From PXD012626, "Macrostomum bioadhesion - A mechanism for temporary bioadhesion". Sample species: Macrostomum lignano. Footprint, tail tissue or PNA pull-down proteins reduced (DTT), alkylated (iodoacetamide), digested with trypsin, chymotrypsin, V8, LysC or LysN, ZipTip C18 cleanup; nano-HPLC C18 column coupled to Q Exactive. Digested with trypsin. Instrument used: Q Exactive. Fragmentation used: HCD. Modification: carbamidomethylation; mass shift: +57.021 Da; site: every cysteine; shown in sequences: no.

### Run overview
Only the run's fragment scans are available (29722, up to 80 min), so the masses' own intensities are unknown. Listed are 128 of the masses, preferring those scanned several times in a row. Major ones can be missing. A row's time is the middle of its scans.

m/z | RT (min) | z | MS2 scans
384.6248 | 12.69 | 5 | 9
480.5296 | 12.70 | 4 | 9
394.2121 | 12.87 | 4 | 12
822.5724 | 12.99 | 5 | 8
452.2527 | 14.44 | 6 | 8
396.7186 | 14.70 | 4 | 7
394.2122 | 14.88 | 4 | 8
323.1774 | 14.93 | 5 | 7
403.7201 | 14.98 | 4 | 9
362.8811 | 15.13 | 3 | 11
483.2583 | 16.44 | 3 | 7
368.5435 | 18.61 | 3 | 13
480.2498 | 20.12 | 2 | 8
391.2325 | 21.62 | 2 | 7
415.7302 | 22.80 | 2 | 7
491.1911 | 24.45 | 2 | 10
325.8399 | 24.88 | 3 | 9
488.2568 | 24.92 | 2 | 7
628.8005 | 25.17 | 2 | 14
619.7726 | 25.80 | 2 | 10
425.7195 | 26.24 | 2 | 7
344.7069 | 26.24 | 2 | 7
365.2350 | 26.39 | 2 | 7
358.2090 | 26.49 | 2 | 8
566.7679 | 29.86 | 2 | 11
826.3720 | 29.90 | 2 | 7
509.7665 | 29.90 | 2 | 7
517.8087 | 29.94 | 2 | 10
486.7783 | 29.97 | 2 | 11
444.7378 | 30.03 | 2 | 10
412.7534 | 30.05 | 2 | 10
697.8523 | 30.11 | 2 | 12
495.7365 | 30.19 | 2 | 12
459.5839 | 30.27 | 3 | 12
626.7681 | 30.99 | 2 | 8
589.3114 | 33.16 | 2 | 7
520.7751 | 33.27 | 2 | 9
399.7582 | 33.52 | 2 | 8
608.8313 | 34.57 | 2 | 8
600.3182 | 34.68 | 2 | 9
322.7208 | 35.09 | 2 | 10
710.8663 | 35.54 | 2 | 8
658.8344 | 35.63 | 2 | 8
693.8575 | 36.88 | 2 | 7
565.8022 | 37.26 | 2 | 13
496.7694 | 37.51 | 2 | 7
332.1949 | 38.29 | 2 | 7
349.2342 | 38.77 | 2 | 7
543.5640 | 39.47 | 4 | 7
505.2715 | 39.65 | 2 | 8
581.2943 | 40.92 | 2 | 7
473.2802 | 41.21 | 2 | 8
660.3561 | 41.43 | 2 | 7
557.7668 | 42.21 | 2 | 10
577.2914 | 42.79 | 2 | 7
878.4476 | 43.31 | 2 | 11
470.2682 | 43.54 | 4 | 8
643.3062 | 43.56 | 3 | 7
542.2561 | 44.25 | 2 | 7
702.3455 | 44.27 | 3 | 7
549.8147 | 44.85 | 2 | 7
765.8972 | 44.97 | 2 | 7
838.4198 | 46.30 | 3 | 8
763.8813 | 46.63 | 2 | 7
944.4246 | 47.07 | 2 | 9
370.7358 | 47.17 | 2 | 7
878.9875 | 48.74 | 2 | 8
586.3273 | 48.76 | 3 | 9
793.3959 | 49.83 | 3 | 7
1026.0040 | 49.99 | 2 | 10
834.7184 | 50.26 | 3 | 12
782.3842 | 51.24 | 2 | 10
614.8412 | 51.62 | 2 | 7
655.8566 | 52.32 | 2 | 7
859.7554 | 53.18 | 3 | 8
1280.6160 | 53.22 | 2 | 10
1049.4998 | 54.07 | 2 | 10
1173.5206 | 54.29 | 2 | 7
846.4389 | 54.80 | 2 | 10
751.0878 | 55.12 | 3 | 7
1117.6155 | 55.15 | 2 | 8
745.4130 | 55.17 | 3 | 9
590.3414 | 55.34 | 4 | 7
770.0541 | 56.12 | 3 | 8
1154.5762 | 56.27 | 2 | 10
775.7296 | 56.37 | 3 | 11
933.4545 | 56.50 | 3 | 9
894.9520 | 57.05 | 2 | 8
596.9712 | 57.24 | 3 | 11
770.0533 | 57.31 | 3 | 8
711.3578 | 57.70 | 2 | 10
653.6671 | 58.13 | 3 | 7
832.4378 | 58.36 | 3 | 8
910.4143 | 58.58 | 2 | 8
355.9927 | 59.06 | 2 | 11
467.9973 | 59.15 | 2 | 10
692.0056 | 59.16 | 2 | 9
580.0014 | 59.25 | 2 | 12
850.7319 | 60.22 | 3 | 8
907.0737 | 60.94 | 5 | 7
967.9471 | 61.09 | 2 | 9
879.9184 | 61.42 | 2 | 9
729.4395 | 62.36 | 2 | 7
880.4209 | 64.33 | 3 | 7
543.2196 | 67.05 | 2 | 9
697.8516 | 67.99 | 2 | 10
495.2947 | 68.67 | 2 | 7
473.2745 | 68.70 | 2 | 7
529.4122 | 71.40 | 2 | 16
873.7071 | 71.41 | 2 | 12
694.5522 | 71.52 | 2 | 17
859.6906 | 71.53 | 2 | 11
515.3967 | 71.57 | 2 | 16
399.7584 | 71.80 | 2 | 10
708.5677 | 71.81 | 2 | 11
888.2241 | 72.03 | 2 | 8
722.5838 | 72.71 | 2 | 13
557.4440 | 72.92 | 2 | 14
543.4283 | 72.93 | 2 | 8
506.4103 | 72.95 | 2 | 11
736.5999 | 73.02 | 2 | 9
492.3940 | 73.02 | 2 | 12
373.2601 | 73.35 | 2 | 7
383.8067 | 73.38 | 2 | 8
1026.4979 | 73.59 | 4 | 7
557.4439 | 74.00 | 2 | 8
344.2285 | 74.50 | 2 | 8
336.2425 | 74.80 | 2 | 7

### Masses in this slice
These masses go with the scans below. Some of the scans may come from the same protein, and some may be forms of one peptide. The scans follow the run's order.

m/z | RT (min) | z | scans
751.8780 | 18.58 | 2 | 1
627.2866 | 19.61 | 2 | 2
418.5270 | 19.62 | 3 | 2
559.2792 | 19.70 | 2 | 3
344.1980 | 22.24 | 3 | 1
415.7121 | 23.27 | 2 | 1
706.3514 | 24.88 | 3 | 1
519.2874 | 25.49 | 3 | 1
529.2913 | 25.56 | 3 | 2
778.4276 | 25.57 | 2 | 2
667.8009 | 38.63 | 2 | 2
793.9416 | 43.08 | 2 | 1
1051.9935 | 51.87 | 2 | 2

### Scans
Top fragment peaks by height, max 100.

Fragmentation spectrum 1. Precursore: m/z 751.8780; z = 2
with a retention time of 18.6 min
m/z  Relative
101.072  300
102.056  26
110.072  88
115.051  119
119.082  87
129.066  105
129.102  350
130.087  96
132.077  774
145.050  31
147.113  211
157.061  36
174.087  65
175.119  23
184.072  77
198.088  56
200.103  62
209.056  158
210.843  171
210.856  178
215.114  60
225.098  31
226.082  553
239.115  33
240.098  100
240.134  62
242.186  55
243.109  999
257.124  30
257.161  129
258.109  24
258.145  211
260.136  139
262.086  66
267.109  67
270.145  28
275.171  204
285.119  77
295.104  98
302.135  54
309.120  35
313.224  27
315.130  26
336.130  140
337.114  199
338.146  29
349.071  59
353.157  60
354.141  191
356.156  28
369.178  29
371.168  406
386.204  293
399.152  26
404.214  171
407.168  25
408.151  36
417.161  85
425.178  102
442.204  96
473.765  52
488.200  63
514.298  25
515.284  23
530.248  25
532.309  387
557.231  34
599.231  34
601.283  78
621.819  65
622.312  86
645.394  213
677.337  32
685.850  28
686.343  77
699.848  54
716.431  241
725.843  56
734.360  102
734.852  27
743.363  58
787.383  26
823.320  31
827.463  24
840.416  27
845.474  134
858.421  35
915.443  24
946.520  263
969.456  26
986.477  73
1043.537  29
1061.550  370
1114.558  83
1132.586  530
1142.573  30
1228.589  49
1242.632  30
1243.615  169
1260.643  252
Fragment matches:
| m/z | ion |
|---|---|
| 147.113 | y(1) +K |
| 275.171 | y(2) +Q |
| 404.214 | y(3) +E |
| 532.309 | y(4) +K |
| 645.394 | y(5) +L |
| 716.431 | y(6) +A |
| 845.474 | y(7) +E |
| 946.520 | y(8) +T |
| 473.765 | y(8)^2+ |
| 1061.550 | y(9) +D |
| 1132.586 | y(10) +A |
| 1260.643 | y(11) +Q |
| 243.109 | b(2) +NQ |
| 371.168 | b(3) +Q |
| 442.204 | b(4) +A |
| 557.231 | b(5) +D |
| 1228.589 | b(11) |
| 129.102 | y(1)-H2O |
| 130.087 | y(1)-NH3 |
| 257.161 | y(2)-H2O |
| 258.145 | y(2)-NH3 |
| 386.204 | y(3)-H2O |
| 514.298 | y(4)-H2O |
| 515.284 | y(4)-NH3 |
| 827.463 | y(7)-H2O |
| 1043.537 | y(9)-H2O |
| 1242.632 | y(11)-H2O |
| 1243.615 | y(11)-NH3 |
| 621.819 | y(11)-H2O^2+ |
| 622.312 | y(11)-NH3^2+ |
| 685.850 | y(12)-H2O^2+ |
| 686.343 | y(12)-NH3^2+ |
| 225.098 | b(2)-H2O |
| 226.082 | b(2)-NH3 |
| 353.157 | b(3)-H2O |
| 354.141 | b(3)-NH3 |
| 425.178 | b(4)-NH3 |
| 215.114 | a(2) |
| 743.363 | parent-NH3^2+ |
| 200.103 | internal QA |
| 240.098 | internal EQ-H2O |
| 242.186 | internal LK |
| 257.124 | internal QQ |
| 258.109 | internal EQ |
| 302.135 | internal TEA |
| 313.224 | internal ALK |
| 315.130 | internal QAD |
| 417.161 | internal ADTE |
| 101.072 | Q immonium |
| 102.056 | E immonium |
Proposed sequence: NQQADTEALKEQK
Estimated confidence: high, 99%
Other candidates: -
From: BiP (A0A1I8H5I1)

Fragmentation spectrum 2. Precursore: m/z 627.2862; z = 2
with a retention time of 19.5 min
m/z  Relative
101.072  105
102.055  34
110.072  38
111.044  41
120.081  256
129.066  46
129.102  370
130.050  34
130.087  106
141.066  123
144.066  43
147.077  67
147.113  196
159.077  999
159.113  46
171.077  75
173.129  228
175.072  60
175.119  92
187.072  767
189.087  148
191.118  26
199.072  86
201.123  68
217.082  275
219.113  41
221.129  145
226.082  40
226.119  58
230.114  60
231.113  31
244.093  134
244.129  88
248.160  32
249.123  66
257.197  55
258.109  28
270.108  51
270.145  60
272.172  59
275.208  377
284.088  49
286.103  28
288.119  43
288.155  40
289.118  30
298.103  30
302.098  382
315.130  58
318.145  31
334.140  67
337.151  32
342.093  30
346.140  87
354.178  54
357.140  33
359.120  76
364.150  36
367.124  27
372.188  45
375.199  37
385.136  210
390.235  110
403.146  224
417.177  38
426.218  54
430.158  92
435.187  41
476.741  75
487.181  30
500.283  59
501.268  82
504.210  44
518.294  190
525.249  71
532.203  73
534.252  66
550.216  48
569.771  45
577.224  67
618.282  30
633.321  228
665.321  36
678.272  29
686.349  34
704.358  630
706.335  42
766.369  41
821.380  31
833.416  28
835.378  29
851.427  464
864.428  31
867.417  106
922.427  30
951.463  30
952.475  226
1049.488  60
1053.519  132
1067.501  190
Fragment matches:
| m/z | ion |
|---|---|
| 147.113 | y(1) +K |
| 275.208 | y(2) +K |
| 390.235 | y(3) +D |
| 518.294 | y(4) +Q |
| 633.321 | y(5) +D |
| 704.358 | y(6) +A |
| 851.427 | y(7) +F |
| 426.218 | y(7)^2+ |
| 952.475 | y(8) +T |
| 476.741 | y(8)^2+ |
| 1067.501 | y(9) +D |
| 534.252 | y(9)^2+ |
| 569.771 | y(10)^2+ +A |
| 187.072 | b(2) +DA |
| 302.098 | b(3) +D |
| 403.146 | b(4) +T |
| 550.216 | b(5) +F |
| 129.102 | y(1)-H2O |
| 130.087 | y(1)-NH3 |
| 257.197 | y(2)-H2O |
| 500.283 | y(4)-H2O |
| 501.268 | y(4)-NH3 |
| 686.349 | y(6)-H2O |
| 833.416 | y(7)-H2O |
| 1049.488 | y(9)-H2O |
| 525.249 | y(9)-H2O^2+ |
| 284.088 | b(3)-H2O |
| 385.136 | b(4)-H2O |
| 532.203 | b(5)-H2O |
| 159.077 | a(2) |
| 618.282 | parent-H2O^2+ |
| 189.087 | internal DT-CO |
| 191.118 | internal FA-CO |
| 199.072 | internal DT-H2O |
| 217.082 | internal DT |
| 219.113 | internal FA |
| 221.129 | internal TF-CO |
| 231.113 | internal TF-H2O |
| 244.093 | internal DQ |
| 244.129 | internal DK |
| 249.123 | internal TF |
| 270.108 | internal ADT-H2O |
| 288.119 | internal ADT |
| 315.130 | internal ADQ |
| 334.140 | internal FAD |
| 346.140 | internal DTF-H2O |
| 359.120 | internal DQD |
| 364.150 | internal DTF |
| 372.188 | internal QDK |
| 430.158 | internal ADQD |
| 435.187 | internal ADTF |
| 101.072 | Q immonium |
| 120.081 | F immonium |
Proposed sequence: DADTFADQDKK
Estimated confidence: high, 99%
Other candidates: -
From: BiP (A0A1I8H5I1)

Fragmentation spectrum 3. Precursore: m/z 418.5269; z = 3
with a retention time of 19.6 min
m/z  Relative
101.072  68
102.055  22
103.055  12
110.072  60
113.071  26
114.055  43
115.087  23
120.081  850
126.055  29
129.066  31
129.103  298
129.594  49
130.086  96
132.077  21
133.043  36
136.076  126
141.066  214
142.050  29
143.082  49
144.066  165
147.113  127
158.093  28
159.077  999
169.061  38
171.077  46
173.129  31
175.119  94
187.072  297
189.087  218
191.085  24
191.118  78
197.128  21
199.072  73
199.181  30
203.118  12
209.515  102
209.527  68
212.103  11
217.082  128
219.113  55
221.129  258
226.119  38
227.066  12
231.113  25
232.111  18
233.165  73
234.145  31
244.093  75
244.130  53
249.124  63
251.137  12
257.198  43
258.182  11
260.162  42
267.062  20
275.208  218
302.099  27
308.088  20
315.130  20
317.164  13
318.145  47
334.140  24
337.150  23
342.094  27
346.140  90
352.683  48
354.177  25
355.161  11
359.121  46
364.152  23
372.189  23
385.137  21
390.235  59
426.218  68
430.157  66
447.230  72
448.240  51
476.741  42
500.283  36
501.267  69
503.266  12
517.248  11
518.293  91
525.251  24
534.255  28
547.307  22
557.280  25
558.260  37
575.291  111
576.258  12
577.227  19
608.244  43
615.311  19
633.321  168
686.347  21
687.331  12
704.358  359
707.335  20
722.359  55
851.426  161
The same neutral mass as scan 2, in a different charge state and at about the same time. Shared peaks include that scan's y(3), y(4), y(5), y(6), y(7), y(7)^2+, y(8)^2+ and y(9)^2+.
Fragment matches:
| m/z | ion |
|---|---|
| 147.113 | y(1) +K |
| 275.208 | y(2) +K |
| 390.235 | y(3) +D |
| 518.293 | y(4) +Q |
| 633.321 | y(5) +D |
| 317.164 | y(5)^2+ |
| 704.358 | y(6) +A |
| 352.683 | y(6)^2+ |
| 851.426 | y(7) +F |
| 426.218 | y(7)^2+ |
| 476.741 | y(8)^2+ +T |
| 534.255 | y(9)^2+ +D |
| 187.072 | b(2) +DA |
| 302.099 | b(3) +D |
| 129.103 | y(1)-H2O |
| 130.086 | y(1)-NH3 |
| 257.198 | y(2)-H2O |
| 258.182 | y(2)-NH3 |
| 129.594 | y(2)-NH3^2+ |
| 500.283 | y(4)-H2O |
| 501.267 | y(4)-NH3 |
| 251.137 | y(4)-NH3^2+ |
| 615.311 | y(5)-H2O |
| 686.347 | y(6)-H2O |
| 687.331 | y(6)-NH3 |
| 525.251 | y(9)-H2O^2+ |
| 169.061 | b(2)-H2O |
| 385.137 | b(4)-H2O |
| 159.077 | a(2) |
| 189.087 | internal DT-CO |
| 191.118 | internal FA-CO |
| 199.072 | internal DT-H2O |
| 217.082 | internal DT |
| 219.113 | internal FA |
| 221.129 | internal TF-CO |
| 231.113 | internal TF-H2O |
| 244.093 | internal DQ |
| 244.130 | internal DK |
| 249.124 | internal TF |
| 315.130 | internal ADQ |
| 334.140 | internal FAD |
| 346.140 | internal DTF-H2O |
| 359.121 | internal DQD |
| 364.152 | internal DTF |
| 372.189 | internal QDK |
| 430.157 | internal ADQD |
| 101.072 | Q immonium |
| 120.081 | F immonium |
Proposed sequence: DADTFADQDKK
Estimated confidence: high, 99%
Other candidates: -
From: BiP (A0A1I8H5I1)

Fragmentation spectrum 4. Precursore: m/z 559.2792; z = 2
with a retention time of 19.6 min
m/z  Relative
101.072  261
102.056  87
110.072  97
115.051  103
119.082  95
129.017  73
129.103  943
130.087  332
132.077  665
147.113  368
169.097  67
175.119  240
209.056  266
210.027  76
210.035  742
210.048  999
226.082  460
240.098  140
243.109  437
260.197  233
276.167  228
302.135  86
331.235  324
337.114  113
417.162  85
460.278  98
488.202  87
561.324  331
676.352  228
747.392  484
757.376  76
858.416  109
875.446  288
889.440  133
Compared with scan 1, the neutral mass is about 385.20 Da lighter. Shared peaks include that scan's b(2) and y(1). Moved by the same mass: that scan's y(5) to 260.197 (y(2) here), y(6) to 331.235 (y(3) here), y(7) to 460.278 (y(4) here), y(8) to 561.324 (y(5) here), y(9) to 676.352 (y(6) here).
Fragment matches:
| m/z | ion |
|---|---|
| 147.113 | y(1) +K |
| 260.197 | y(2) +L |
| 331.235 | y(3) +A |
| 460.278 | y(4) +E |
| 561.324 | y(5) +T |
| 676.352 | y(6) +D |
| 747.392 | y(7) +A |
| 875.446 | y(8) +Q |
| 243.109 | b(2) +NQ |
| 129.103 | y(1)-H2O |
| 130.087 | y(1)-NH3 |
| 858.416 | y(8)-NH3 |
| 226.082 | b(2)-NH3 |
| 302.135 | internal TEA |
| 417.162 | internal ADTE |
| 101.072 | Q immonium |
| 102.056 | E immonium |
Proposed sequence: NQQADTEALK
Estimated confidence: high, 99%
Other candidates: -
From: BiP (A0A1I8H5I1)

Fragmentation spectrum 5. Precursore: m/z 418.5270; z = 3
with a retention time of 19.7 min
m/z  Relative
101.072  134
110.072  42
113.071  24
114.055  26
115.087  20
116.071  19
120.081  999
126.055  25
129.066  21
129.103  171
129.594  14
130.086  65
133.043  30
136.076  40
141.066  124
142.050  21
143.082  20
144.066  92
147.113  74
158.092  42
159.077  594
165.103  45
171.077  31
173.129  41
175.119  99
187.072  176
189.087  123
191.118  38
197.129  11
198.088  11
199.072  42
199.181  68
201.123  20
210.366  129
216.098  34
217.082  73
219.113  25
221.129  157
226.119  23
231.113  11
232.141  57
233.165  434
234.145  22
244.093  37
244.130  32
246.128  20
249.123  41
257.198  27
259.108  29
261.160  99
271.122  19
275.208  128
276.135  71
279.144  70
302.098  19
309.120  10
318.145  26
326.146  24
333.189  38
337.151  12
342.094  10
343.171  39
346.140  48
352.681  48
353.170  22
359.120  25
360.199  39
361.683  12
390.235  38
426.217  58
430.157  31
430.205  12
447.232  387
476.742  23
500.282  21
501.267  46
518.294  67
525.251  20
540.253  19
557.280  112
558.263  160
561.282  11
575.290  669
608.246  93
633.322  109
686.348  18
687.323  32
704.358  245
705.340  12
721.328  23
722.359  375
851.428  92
The same precursor as scan 3 and at about the same time. The peaks in common include scan 3's y(3), y(4), y(5), y(6), y(6)^2+, y(7), y(7)^2+ and y(8)^2+.
Fragment matches:
| m/z | ion |
|---|---|
| 147.113 | y(1) +K |
| 275.208 | y(2) +K |
| 390.235 | y(3) +D |
| 518.294 | y(4) +Q |
| 633.322 | y(5) +D |
| 704.358 | y(6) +A |
| 352.681 | y(6)^2+ |
| 851.428 | y(7) +F |
| 426.217 | y(7)^2+ |
| 476.742 | y(8)^2+ +T |
| 187.072 | b(2) +DA |
| 302.098 | b(3) +D |
| 129.103 | y(1)-H2O |
| 130.086 | y(1)-NH3 |
| 257.198 | y(2)-H2O |
| 129.594 | y(2)-NH3^2+ |
| 500.282 | y(4)-H2O |
| 501.267 | y(4)-NH3 |
| 686.348 | y(6)-H2O |
| 525.251 | y(9)-H2O^2+ |
| 159.077 | a(2) |
| 359.120 | internal DQD |
| 430.157 | internal ADQD |
| 101.072 | Q immonium |
| 120.081 | F immonium |
Proposed sequence: DADTFADQDKK
Estimated confidence: high, 99%
Other candidates: -
From: BiP (A0A1I8H5I1)

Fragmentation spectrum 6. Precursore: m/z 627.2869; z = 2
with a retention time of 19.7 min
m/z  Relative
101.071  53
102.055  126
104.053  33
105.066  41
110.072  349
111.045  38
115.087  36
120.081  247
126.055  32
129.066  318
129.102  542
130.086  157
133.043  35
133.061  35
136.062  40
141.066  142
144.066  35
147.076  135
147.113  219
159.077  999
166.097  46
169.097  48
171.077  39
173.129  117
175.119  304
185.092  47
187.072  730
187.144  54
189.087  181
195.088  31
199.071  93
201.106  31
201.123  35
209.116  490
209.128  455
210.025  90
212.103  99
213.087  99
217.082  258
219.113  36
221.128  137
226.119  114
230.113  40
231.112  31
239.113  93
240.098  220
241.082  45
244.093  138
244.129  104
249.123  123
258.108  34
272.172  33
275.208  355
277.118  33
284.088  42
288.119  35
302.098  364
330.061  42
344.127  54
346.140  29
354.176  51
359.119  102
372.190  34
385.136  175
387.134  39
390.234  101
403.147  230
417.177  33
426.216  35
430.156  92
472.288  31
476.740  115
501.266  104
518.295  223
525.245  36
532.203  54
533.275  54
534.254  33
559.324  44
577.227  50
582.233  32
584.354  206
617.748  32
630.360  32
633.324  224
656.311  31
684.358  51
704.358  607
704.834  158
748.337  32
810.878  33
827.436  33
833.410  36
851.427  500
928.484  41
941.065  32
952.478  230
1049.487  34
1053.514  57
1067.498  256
The same neutral mass as scan 5, in a different charge state and at about the same time. Recurring here: that scan's y(2), y(3), y(4), y(5), y(6), y(7), y(7)^2+ and y(8)^2+.
Fragment matches:
| m/z | ion |
|---|---|
| 147.113 | y(1) +K |
| 275.208 | y(2) +K |
| 390.234 | y(3) +D |
| 518.295 | y(4) +Q |
| 633.324 | y(5) +D |
| 704.358 | y(6) +A |
| 851.427 | y(7) +F |
| 426.216 | y(7)^2+ |
| 952.478 | y(8) +T |
| 476.740 | y(8)^2+ |
| 1067.498 | y(9) +D |
| 534.254 | y(9)^2+ |
| 187.072 | b(2) +DA |
| 302.098 | b(3) +D |
| 403.147 | b(4) +T |
| 129.102 | y(1)-H2O |
| 130.086 | y(1)-NH3 |
| 501.266 | y(4)-NH3 |
| 833.410 | y(7)-H2O |
| 1049.487 | y(9)-H2O |
| 525.245 | y(9)-H2O^2+ |
| 284.088 | b(3)-H2O |
| 385.136 | b(4)-H2O |
| 532.203 | b(5)-H2O |
| 159.077 | a(2) |
| 189.087 | internal DT-CO |
| 199.071 | internal DT-H2O |
| 217.082 | internal DT |
| 219.113 | internal FA |
| 221.128 | internal TF-CO |
| 231.112 | internal TF-H2O |
| 244.093 | internal DQ |
| 244.129 | internal DK |
| 249.123 | internal TF |
| 288.119 | internal ADT |
| 359.119 | internal DQD |
| 372.190 | internal QDK |
| 430.156 | internal ADQD |
| 101.071 | Q immonium |
| 120.081 | F immonium |
Proposed sequence: DADTFADQDKK
Estimated confidence: high, 99%
Other candidates: -
From: BiP (A0A1I8H5I1)

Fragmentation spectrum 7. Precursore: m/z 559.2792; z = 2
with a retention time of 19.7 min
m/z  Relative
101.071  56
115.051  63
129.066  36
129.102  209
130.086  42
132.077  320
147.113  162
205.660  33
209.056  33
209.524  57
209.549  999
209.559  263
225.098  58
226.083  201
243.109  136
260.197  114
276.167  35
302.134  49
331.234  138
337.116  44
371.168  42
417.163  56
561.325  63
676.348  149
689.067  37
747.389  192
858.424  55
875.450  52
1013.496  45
The same precursor as scan 4 and at about the same time. Recurring here: that scan's b(2), y(1), y(2), y(3), y(5), y(6), y(7) and y(8).
Fragment matches:
| m/z | ion |
|---|---|
| 147.113 | y(1) +K |
| 260.197 | y(2) +L |
| 331.234 | y(3) +A |
| 561.325 | y(5) +TE |
| 676.348 | y(6) +D |
| 747.389 | y(7) +A |
| 875.450 | y(8) +Q |
| 243.109 | b(2) +NQ |
| 371.168 | b(3) +Q |
| 129.102 | y(1)-H2O |
| 130.086 | y(1)-NH3 |
| 858.424 | y(8)-NH3 |
| 225.098 | b(2)-H2O |
| 226.083 | b(2)-NH3 |
| 302.134 | internal TEA |
| 417.163 | internal ADTE |
| 101.071 | Q immonium |
Proposed sequence: NQQADTEALK
Estimated confidence: high, 99%
Other candidates: -
From: BiP (A0A1I8H5I1)

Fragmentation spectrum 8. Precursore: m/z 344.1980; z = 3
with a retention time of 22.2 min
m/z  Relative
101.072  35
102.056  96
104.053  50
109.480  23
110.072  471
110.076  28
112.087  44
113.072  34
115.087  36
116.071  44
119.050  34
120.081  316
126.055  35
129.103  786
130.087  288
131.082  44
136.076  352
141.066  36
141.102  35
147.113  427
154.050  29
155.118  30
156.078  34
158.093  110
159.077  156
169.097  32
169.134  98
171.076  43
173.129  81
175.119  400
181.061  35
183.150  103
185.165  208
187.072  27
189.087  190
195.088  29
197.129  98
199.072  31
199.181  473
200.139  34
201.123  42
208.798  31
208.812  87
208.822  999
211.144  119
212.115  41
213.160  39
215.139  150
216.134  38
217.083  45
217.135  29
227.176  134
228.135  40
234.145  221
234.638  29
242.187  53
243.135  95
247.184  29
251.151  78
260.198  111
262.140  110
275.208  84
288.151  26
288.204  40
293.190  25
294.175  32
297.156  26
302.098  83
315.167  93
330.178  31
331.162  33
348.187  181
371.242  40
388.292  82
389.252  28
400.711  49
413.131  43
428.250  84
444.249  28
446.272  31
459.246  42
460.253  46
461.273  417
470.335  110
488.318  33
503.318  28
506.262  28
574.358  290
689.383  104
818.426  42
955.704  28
Fragment matches:
| m/z | ion |
|---|---|
| 147.113 | y(1) +K |
| 275.208 | y(2) +K |
| 388.292 | y(3) +L |
| 503.318 | y(4) +D |
| 574.358 | y(5) +A |
| 689.383 | y(6) +D |
| 818.426 | y(7) +E |
| 213.160 | b(2) +VL |
| 129.103 | y(1)-H2O |
| 130.087 | y(1)-NH3 |
| 400.711 | y(7)-H2O^2+ |
| 185.165 | a(2) |
| 102.056 | E immonium |
Proposed sequence: VLEDADLKK
Estimated confidence: high, 99%
Other candidates: -
From: BiP (A0A1I8H5I1)

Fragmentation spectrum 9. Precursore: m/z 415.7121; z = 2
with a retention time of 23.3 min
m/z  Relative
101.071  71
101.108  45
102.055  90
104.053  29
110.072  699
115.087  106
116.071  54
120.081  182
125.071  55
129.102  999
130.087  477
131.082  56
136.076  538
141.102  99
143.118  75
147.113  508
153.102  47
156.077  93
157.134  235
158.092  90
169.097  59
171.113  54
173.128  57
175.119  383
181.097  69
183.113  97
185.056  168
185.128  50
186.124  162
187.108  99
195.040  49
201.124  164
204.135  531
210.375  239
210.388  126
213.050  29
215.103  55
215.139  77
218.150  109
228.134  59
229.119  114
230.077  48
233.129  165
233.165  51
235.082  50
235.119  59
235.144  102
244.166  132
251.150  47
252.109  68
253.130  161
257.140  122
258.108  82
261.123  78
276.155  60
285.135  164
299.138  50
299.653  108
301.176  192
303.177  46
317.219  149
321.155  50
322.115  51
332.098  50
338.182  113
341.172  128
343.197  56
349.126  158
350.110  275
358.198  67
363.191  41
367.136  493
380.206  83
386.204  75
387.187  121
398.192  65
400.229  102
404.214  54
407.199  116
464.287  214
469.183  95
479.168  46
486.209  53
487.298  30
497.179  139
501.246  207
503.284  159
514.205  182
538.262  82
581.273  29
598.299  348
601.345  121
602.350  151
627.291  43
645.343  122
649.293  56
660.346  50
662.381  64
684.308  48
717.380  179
Fragment matches:
| m/z | ion |
|---|---|
| 147.113 | y(1) +K |
| 204.135 | y(2) +G |
| 317.219 | y(3) +L |
| 464.287 | y(4) +F |
| 601.345 | y(5) +H |
| 301.176 | y(5)^2+ |
| 358.198 | y(6)^2+ +N |
| 230.077 | b(2) +DN |
| 367.136 | b(3) +H |
| 514.205 | b(4) +F |
| 627.291 | b(5) +L |
| 684.308 | b(6) +G |
| 129.102 | y(1)-H2O |
| 130.087 | y(1)-NH3 |
| 186.124 | y(2)-H2O |
| 187.108 | y(2)-NH3 |
| 213.050 | b(2)-NH3 |
| 349.126 | b(3)-H2O |
| 350.110 | b(3)-NH3 |
| 497.179 | b(4)-NH3 |
| 486.209 | a(4) |
| 407.199 | parent-NH3^2+ |
| 101.108 | K immonium |
| 110.072 | H immonium |
| 120.081 | F immonium |
Proposed sequence: DNHFLGK
Estimated confidence: high, 99%
Other candidates: -
From: BiP (A0A1I8H5I1)

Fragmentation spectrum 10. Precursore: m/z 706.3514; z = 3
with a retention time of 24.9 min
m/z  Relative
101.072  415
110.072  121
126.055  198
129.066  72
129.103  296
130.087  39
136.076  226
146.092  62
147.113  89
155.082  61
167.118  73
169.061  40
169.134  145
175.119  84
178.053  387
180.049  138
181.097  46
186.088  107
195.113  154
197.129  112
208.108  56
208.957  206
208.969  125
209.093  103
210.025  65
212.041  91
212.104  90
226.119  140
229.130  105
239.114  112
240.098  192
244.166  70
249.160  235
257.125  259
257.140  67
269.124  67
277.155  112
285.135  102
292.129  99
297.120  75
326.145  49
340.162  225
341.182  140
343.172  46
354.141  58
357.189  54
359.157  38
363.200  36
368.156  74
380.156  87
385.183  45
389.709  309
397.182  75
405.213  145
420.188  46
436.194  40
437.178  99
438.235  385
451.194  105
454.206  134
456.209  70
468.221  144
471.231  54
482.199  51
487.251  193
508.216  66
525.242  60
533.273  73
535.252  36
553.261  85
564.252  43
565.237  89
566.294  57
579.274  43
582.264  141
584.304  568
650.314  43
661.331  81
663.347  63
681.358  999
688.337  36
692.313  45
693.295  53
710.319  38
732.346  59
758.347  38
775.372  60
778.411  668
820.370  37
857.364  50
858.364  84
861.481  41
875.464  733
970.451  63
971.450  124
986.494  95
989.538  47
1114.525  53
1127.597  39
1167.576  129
Fragment matches:
| m/z | ion |
|---|---|
| 147.113 | y(1) +K |
| 487.251 | y(5) |
| 584.304 | y(6) +P |
| 681.358 | y(7) +P |
| 341.182 | y(7)^2+ |
| 778.411 | y(8) +P |
| 389.709 | y(8)^2+ |
| 875.464 | y(9) +P |
| 438.235 | y(9)^2+ |
| 566.294 | y(11)^2+ +QQ |
| 277.155 | b(2) +LY |
| 405.213 | b(3) +Q |
| 533.273 | b(4) +Q |
| 661.331 | b(5) +Q |
| 775.372 | b(7) +GG |
| 1114.525 | b(11) |
| 129.103 | y(1)-H2O |
| 130.087 | y(1)-NH3 |
| 663.347 | y(7)-H2O |
| 986.494 | y(10)-NH3 |
| 758.347 | b(7)-NH3 |
| 249.160 | a(2) |
| 155.082 | internal GP |
| 167.118 | internal PP-CO |
| 186.088 | internal QG |
| 195.113 | internal PP |
| 212.104 | internal GGP |
| 226.119 | internal QP |
| 229.130 | internal QQ-CO |
| 257.125 | internal QQ |
| 269.124 | internal GGPG |
| 292.129 | internal YQ |
| 340.162 | internal QGGP |
| 385.183 | internal QQQ |
| 420.188 | internal YQQ |
| 468.221 | internal PGGQQ |
| 535.252 | internal PPPGGE |
| 101.072 | Q immonium |
| 136.076 | Y immonium |
Proposed sequence: LYQQQGGPGGQQPPPPPGGEK
Estimated confidence: high, 99%
Other candidates: -
From: a variant or close relative of BiP (A0A1I8H5I1)

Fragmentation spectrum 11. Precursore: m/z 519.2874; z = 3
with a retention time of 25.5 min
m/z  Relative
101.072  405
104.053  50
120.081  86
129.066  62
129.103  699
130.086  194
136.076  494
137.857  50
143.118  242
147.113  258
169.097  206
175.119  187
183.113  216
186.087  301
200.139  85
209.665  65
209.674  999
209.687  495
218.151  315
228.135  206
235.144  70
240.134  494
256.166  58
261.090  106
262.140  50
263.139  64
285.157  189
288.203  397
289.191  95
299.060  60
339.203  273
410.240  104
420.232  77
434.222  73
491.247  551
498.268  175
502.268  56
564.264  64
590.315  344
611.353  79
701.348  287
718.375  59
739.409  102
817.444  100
Fragment matches:
| m/z | ion |
|---|---|
| 147.113 | y(1) +K |
| 218.151 | y(2) +A |
| 434.222 | y(4) +SE |
| 491.247 | y(5) +G |
| 590.315 | y(6) +V |
| 718.375 | y(7) +Q |
| 817.444 | y(8) +V |
| 498.268 | b(5) |
| 611.353 | b(6) +I |
| 739.409 | b(7) +Q |
| 129.103 | y(1)-H2O |
| 130.086 | y(1)-NH3 |
| 200.139 | y(2)-H2O |
| 701.348 | y(7)-NH3 |
| 285.157 | internal QVG |
| 410.240 | internal PAIQ |
| 101.072 | Q immonium |
Proposed sequence: NSKPAIQVQVGSEAK
Estimated confidence: high, 99%
Other candidates: -
From: BiP (A0A1I8H5I1)

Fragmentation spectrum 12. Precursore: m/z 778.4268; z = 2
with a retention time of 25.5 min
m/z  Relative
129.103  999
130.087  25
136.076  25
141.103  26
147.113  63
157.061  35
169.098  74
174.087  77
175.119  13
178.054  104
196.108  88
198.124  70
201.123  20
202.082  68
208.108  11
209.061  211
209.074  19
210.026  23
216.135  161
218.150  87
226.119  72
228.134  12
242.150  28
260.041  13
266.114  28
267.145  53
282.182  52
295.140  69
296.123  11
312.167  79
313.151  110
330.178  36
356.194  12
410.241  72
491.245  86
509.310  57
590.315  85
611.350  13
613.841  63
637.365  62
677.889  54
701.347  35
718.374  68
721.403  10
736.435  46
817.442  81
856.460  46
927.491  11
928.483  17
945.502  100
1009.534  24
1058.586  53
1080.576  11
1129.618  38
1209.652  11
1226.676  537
Same neutral mass as scan 11, in a different charge state and at about the same time. The peaks in common include scan 11's b(6), y(1), y(2), y(5), y(6), y(7) and y(8).
Fragment matches:
| m/z | ion |
|---|---|
| 147.113 | y(1) +K |
| 218.150 | y(2) +A |
| 491.245 | y(5) +GSE |
| 590.315 | y(6) +V |
| 718.374 | y(7) +Q |
| 817.442 | y(8) +V |
| 945.502 | y(9) +Q |
| 1058.586 | y(10) +I |
| 1129.618 | y(11) +A |
| 1226.676 | y(12) +P |
| 613.841 | y(12)^2+ |
| 677.889 | y(13)^2+ +K |
| 721.403 | y(14)^2+ +S |
| 202.082 | b(2) +NS |
| 330.178 | b(3) +K |
| 611.350 | b(6) +PAI |
| 1209.652 | b(12) |
| 129.103 | y(1)-H2O |
| 130.087 | y(1)-NH3 |
| 201.123 | y(2)-NH3 |
| 701.347 | y(7)-NH3 |
| 927.491 | y(9)-H2O |
| 928.483 | y(9)-NH3 |
| 312.167 | b(3)-H2O |
| 313.151 | b(3)-NH3 |
| 174.087 | a(2) |
| 141.103 | internal PA-CO |
| 169.098 | internal PA |
| 198.124 | internal SK-H2O |
| 216.135 | internal SK |
| 228.134 | internal QV |
| 242.150 | internal IQ |
| 282.182 | internal PAI |
| 356.194 | internal QVQ |
| 410.241 | internal PAIQ |
| 509.310 | internal PAIQV |
| 637.365 | internal PAIQVQ |
Proposed sequence: NSKPAIQVQVGSEAK
Estimated confidence: high, 99%
Other candidates: -
From: BiP (A0A1I8H5I1)

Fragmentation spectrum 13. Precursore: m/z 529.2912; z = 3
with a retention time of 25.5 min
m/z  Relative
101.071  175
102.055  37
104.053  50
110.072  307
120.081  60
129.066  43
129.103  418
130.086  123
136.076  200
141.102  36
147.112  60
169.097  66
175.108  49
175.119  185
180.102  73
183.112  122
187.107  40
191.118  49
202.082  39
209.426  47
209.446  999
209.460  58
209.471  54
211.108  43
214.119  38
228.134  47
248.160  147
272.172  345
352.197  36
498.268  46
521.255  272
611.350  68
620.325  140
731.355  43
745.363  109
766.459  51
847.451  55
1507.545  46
Fragment matches:
| m/z | ion |
|---|---|
| 147.112 | y(1) +K |
| 248.160 | y(2) +T |
| 521.255 | y(5) +GSE |
| 620.325 | y(6) +V |
| 847.451 | y(8) +VQ |
| 202.082 | b(2) +NS |
| 214.119 | b(4)^2+ +KP |
| 498.268 | b(5) +A |
| 611.350 | b(6) +I |
| 129.103 | y(1)-H2O |
| 130.086 | y(1)-NH3 |
| 180.102 | y(3)-H2O^2+ |
| 731.355 | y(7)-NH3 |
| 101.071 | Q immonium |
| 102.055 | E immonium |
Proposed sequence: NSKPAIQVQVGSETK
Estimated confidence: high, 99%
Other candidates: -
From: a variant or close relative of BiP (A0A1I8H5I1)

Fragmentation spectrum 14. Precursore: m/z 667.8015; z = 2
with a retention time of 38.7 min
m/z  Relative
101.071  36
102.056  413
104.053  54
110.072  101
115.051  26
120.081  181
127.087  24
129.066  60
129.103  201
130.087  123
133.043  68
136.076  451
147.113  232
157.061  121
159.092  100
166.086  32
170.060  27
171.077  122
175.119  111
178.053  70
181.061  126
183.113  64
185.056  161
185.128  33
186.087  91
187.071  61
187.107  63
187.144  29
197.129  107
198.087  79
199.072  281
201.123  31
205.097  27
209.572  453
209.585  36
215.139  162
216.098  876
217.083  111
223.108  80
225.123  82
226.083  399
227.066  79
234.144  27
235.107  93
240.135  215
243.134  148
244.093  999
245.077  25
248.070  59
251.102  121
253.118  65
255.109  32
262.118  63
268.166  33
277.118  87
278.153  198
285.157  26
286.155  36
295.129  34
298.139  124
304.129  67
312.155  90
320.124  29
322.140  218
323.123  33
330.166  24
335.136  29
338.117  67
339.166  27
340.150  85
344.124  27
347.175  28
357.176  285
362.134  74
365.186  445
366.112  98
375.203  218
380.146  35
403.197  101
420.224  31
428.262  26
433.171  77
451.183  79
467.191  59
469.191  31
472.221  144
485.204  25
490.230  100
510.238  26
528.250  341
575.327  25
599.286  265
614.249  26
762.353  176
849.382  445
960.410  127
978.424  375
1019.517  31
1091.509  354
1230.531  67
Fragment matches:
| m/z | ion |
|---|---|
| 147.113 | y(1) +K |
| 278.153 | y(2) +M |
| 365.186 | y(3) +S |
| 528.250 | y(4) +Y |
| 599.286 | y(5) +A |
| 762.353 | y(6) +Y |
| 849.382 | y(7) +S |
| 978.424 | y(8) +E |
| 1091.509 | y(9) +L |
| 244.093 | b(2) +NE |
| 357.176 | b(3) +L |
| 129.103 | y(1)-H2O |
| 130.087 | y(1)-NH3 |
| 347.175 | y(3)-H2O |
| 510.238 | y(4)-H2O |
| 960.410 | y(8)-H2O |
| 226.083 | b(2)-H2O |
| 227.066 | b(2)-NH3 |
| 339.166 | b(3)-H2O |
| 340.150 | b(3)-NH3 |
| 469.191 | b(4)-NH3 |
| 216.098 | a(2) |
| 199.072 | internal ES-H2O |
| 215.139 | internal EL-CO |
| 217.083 | internal ES |
| 223.108 | internal SY-CO |
| 225.123 | internal EL-H2O |
| 235.107 | internal YA |
| 243.134 | internal EL |
| 251.102 | internal SY |
| 304.129 | internal SYA-H2O |
| 312.155 | internal LES-H2O |
| 322.140 | internal SYA |
| 330.166 | internal LES |
| 362.134 | internal ESY-H2O |
| 380.146 | internal ESY |
| 451.183 | internal ESYA |
| 485.204 | internal SYAY |
| 102.056 | E immonium |
| 104.053 | M immonium |
| 136.076 | Y immonium |
Proposed sequence: NELESYAYSMK
Estimated confidence: high, 99%
Other candidates: -
From: BiP (A0A1I8H5I1)

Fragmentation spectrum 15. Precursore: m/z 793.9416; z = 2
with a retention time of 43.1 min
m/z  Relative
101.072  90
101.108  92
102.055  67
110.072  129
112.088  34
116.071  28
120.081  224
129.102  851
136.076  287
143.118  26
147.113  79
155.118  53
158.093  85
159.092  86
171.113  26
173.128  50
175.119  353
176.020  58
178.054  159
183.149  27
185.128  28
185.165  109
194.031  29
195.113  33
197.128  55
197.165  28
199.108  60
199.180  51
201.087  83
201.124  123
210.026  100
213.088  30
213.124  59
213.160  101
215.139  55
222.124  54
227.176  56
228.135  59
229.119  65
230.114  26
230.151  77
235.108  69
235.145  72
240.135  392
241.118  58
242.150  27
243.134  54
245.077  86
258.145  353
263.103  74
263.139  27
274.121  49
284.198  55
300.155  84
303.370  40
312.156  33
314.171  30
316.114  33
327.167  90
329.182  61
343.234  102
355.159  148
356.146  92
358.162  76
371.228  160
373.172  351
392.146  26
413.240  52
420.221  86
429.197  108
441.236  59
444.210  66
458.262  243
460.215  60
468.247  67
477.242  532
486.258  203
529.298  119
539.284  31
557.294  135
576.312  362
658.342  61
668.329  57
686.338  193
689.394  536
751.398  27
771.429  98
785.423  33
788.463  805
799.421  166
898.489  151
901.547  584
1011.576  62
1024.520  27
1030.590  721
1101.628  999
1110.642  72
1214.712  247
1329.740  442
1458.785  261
Fragment matches:
| m/z | ion |
|---|---|
| 175.119 | y(1) +R |
| 420.221 | y(4) +GST |
| 477.242 | y(5) +G |
| 576.312 | y(6) +V |
| 689.394 | y(7) +L |
| 788.463 | y(8) +V |
| 901.547 | y(9) +I |
| 1030.590 | y(10) +E |
| 1101.628 | y(11) +A |
| 1214.712 | y(12) +I |
| 1329.740 | y(13) +D |
| 1458.785 | y(14) +E |
| 258.145 | b(2) +KE |
| 373.172 | b(3) +D |
| 486.258 | b(4) +I |
| 557.294 | b(5) +A |
| 686.338 | b(6) +E |
| 799.421 | b(7) +I |
| 898.489 | b(8) +V |
| 1011.576 | b(9) +L |
| 1110.642 | b(10) +V |
| 158.093 | y(1)-NH3 |
| 460.215 | y(5)-NH3 |
| 240.135 | b(2)-H2O |
| 241.118 | b(2)-NH3 |
| 355.159 | b(3)-H2O |
| 356.146 | b(3)-NH3 |
| 468.247 | b(4)-H2O |
| 539.284 | b(5)-H2O |
| 668.329 | b(6)-H2O |
| 441.236 | b(8)-NH3^2+ |
| 101.108 | a(1) |
| 230.151 | a(2) |
| 458.262 | a(4) |
| 529.298 | a(5) |
| 658.342 | a(6) |
| 771.429 | a(7) |
| 785.423 | parent-NH3^2+ |
| 185.128 | internal IA |
| 185.165 | internal IV-CO |
| 201.087 | internal AE |
| 201.124 | internal DI-CO |
| 213.160 | internal IV |
| 215.139 | internal EI-CO |
| 229.119 | internal DI |
| 243.134 | internal EI |
| 245.077 | internal ED |
| 300.155 | internal DIA |
| 314.171 | internal IAE |
| 358.162 | internal EDI |
| 413.240 | internal AEIV |
| 429.197 | internal EDIA |
| 102.055 | E immonium |
| 112.088 | R-NH3 immonium |
Proposed sequence: KEDIAEIVLVGGSTR
Estimated confidence: high, 99%
Other candidates: -
From: BiP (A0A1I8H5I1)

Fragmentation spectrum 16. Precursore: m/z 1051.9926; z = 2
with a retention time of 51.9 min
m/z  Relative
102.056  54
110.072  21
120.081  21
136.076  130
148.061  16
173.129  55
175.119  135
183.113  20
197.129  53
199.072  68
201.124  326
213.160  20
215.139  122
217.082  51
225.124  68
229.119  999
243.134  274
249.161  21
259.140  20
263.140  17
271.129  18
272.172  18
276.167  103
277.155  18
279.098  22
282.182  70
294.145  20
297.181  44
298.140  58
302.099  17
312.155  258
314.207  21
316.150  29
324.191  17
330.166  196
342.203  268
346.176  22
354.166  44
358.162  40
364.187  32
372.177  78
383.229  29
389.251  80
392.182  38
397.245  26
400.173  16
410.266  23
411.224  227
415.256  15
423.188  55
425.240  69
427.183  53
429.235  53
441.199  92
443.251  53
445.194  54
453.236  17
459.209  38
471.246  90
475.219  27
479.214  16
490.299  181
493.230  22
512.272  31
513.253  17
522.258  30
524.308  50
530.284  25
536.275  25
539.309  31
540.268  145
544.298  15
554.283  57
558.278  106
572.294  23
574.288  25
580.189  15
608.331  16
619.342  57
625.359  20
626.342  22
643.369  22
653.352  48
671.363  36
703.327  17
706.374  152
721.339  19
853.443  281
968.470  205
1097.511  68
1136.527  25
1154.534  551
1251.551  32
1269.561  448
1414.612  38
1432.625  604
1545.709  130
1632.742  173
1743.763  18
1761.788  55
Fragment matches:
| m/z | ion |
|---|---|
| 175.119 | y(1) +R |
| 276.167 | y(2) +T |
| 389.251 | y(3) +L |
| 490.299 | y(4) +T |
| 619.342 | y(5) +E |
| 706.374 | y(6) +S |
| 853.443 | y(7) +F |
| 968.470 | y(8) +D |
| 1097.511 | y(9) +E |
| 1154.534 | y(10) +G |
| 1269.561 | y(11) +D |
| 1432.625 | y(12) +Y |
| 1545.709 | y(13) +L |
| 1632.742 | y(14) +S |
| 1761.788 | y(15) +E |
| 229.119 | b(2) +VE |
| 342.203 | b(3) +I |
| 471.246 | b(4) +E |
| 558.278 | b(5) +S |
| 671.363 | b(6) +L |
| 259.140 | y(2)-NH3 |
| 1136.527 | y(10)-H2O |
| 1251.551 | y(11)-H2O |
| 1414.612 | y(12)-H2O |
| 1743.763 | y(15)-H2O |
| 324.191 | b(3)-H2O |
| 453.236 | b(4)-H2O |
| 540.268 | b(5)-H2O |
| 653.352 | b(6)-H2O |
| 201.124 | a(2) |
| 314.207 | a(3) |
| 443.251 | a(4) |
| 530.284 | a(5) |
| 643.369 | a(6) |
| 197.129 | internal TL-H2O |
| 199.072 | internal ES-H2O |
| 215.139 | internal TL |
| 217.082 | internal ES |
| 225.124 | internal EI-H2O |
| 243.134 | internal EI |
| 249.161 | internal LY-CO |
| 277.155 | internal LY |
| 279.098 | internal YD |
| 302.099 | internal DGE |
| 312.155 | internal IES-H2O |
| 330.166 | internal IES |
| 346.176 | internal SLY-H2O |
| 354.166 | internal EIE-H2O |
| 364.187 | internal SLY |
| 372.177 | internal EIE |
| 392.182 | internal LYD |
| 459.209 | internal EIES |
| 479.214 | internal SLYD |
| 493.230 | internal ESLY |
| 102.056 | E immonium |
| 120.081 | F immonium |
| 136.076 | Y immonium |
Proposed sequence: VEIESLYDGEDFSETLTR
Estimated confidence: high, 99%
Other candidates: -
From: BiP (A0A1I8H5I1)

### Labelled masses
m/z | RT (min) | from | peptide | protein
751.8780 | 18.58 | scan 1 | NQQADTEALKEQK | BiP (A0A1I8H5I1)
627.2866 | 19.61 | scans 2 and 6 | DADTFADQDKK | BiP (A0A1I8H5I1)
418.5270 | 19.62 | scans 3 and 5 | DADTFADQDKK | BiP (A0A1I8H5I1)
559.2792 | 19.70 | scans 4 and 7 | NQQADTEALK | BiP (A0A1I8H5I1)
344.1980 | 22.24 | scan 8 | VLEDADLKK | BiP (A0A1I8H5I1)
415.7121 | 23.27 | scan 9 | DNHFLGK | BiP (A0A1I8H5I1)
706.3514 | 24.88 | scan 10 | LYQQQGGPGGQQPPPPPGGEK | a variant or close relative of BiP (A0A1I8H5I1)
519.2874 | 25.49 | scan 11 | NSKPAIQVQVGSEAK | BiP (A0A1I8H5I1)
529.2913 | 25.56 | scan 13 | NSKPAIQVQVGSETK | a variant or close relative of BiP (A0A1I8H5I1)
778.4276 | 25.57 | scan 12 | NSKPAIQVQVGSEAK | BiP (A0A1I8H5I1)
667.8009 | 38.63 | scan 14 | NELESYAYSMK | BiP (A0A1I8H5I1)
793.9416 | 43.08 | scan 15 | KEDIAEIVLVGGSTR | BiP (A0A1I8H5I1)
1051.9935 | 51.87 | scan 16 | VEIESLYDGEDFSETLTR | BiP (A0A1I8H5I1)

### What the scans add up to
- Scans 1, 2, 3, 4, 5, 6, 7, 8, 9, 10, 11, 12, 13, 14, 15 and 16: 11 peptides of BiP (A0A1I8H5I1) or of its close relatives.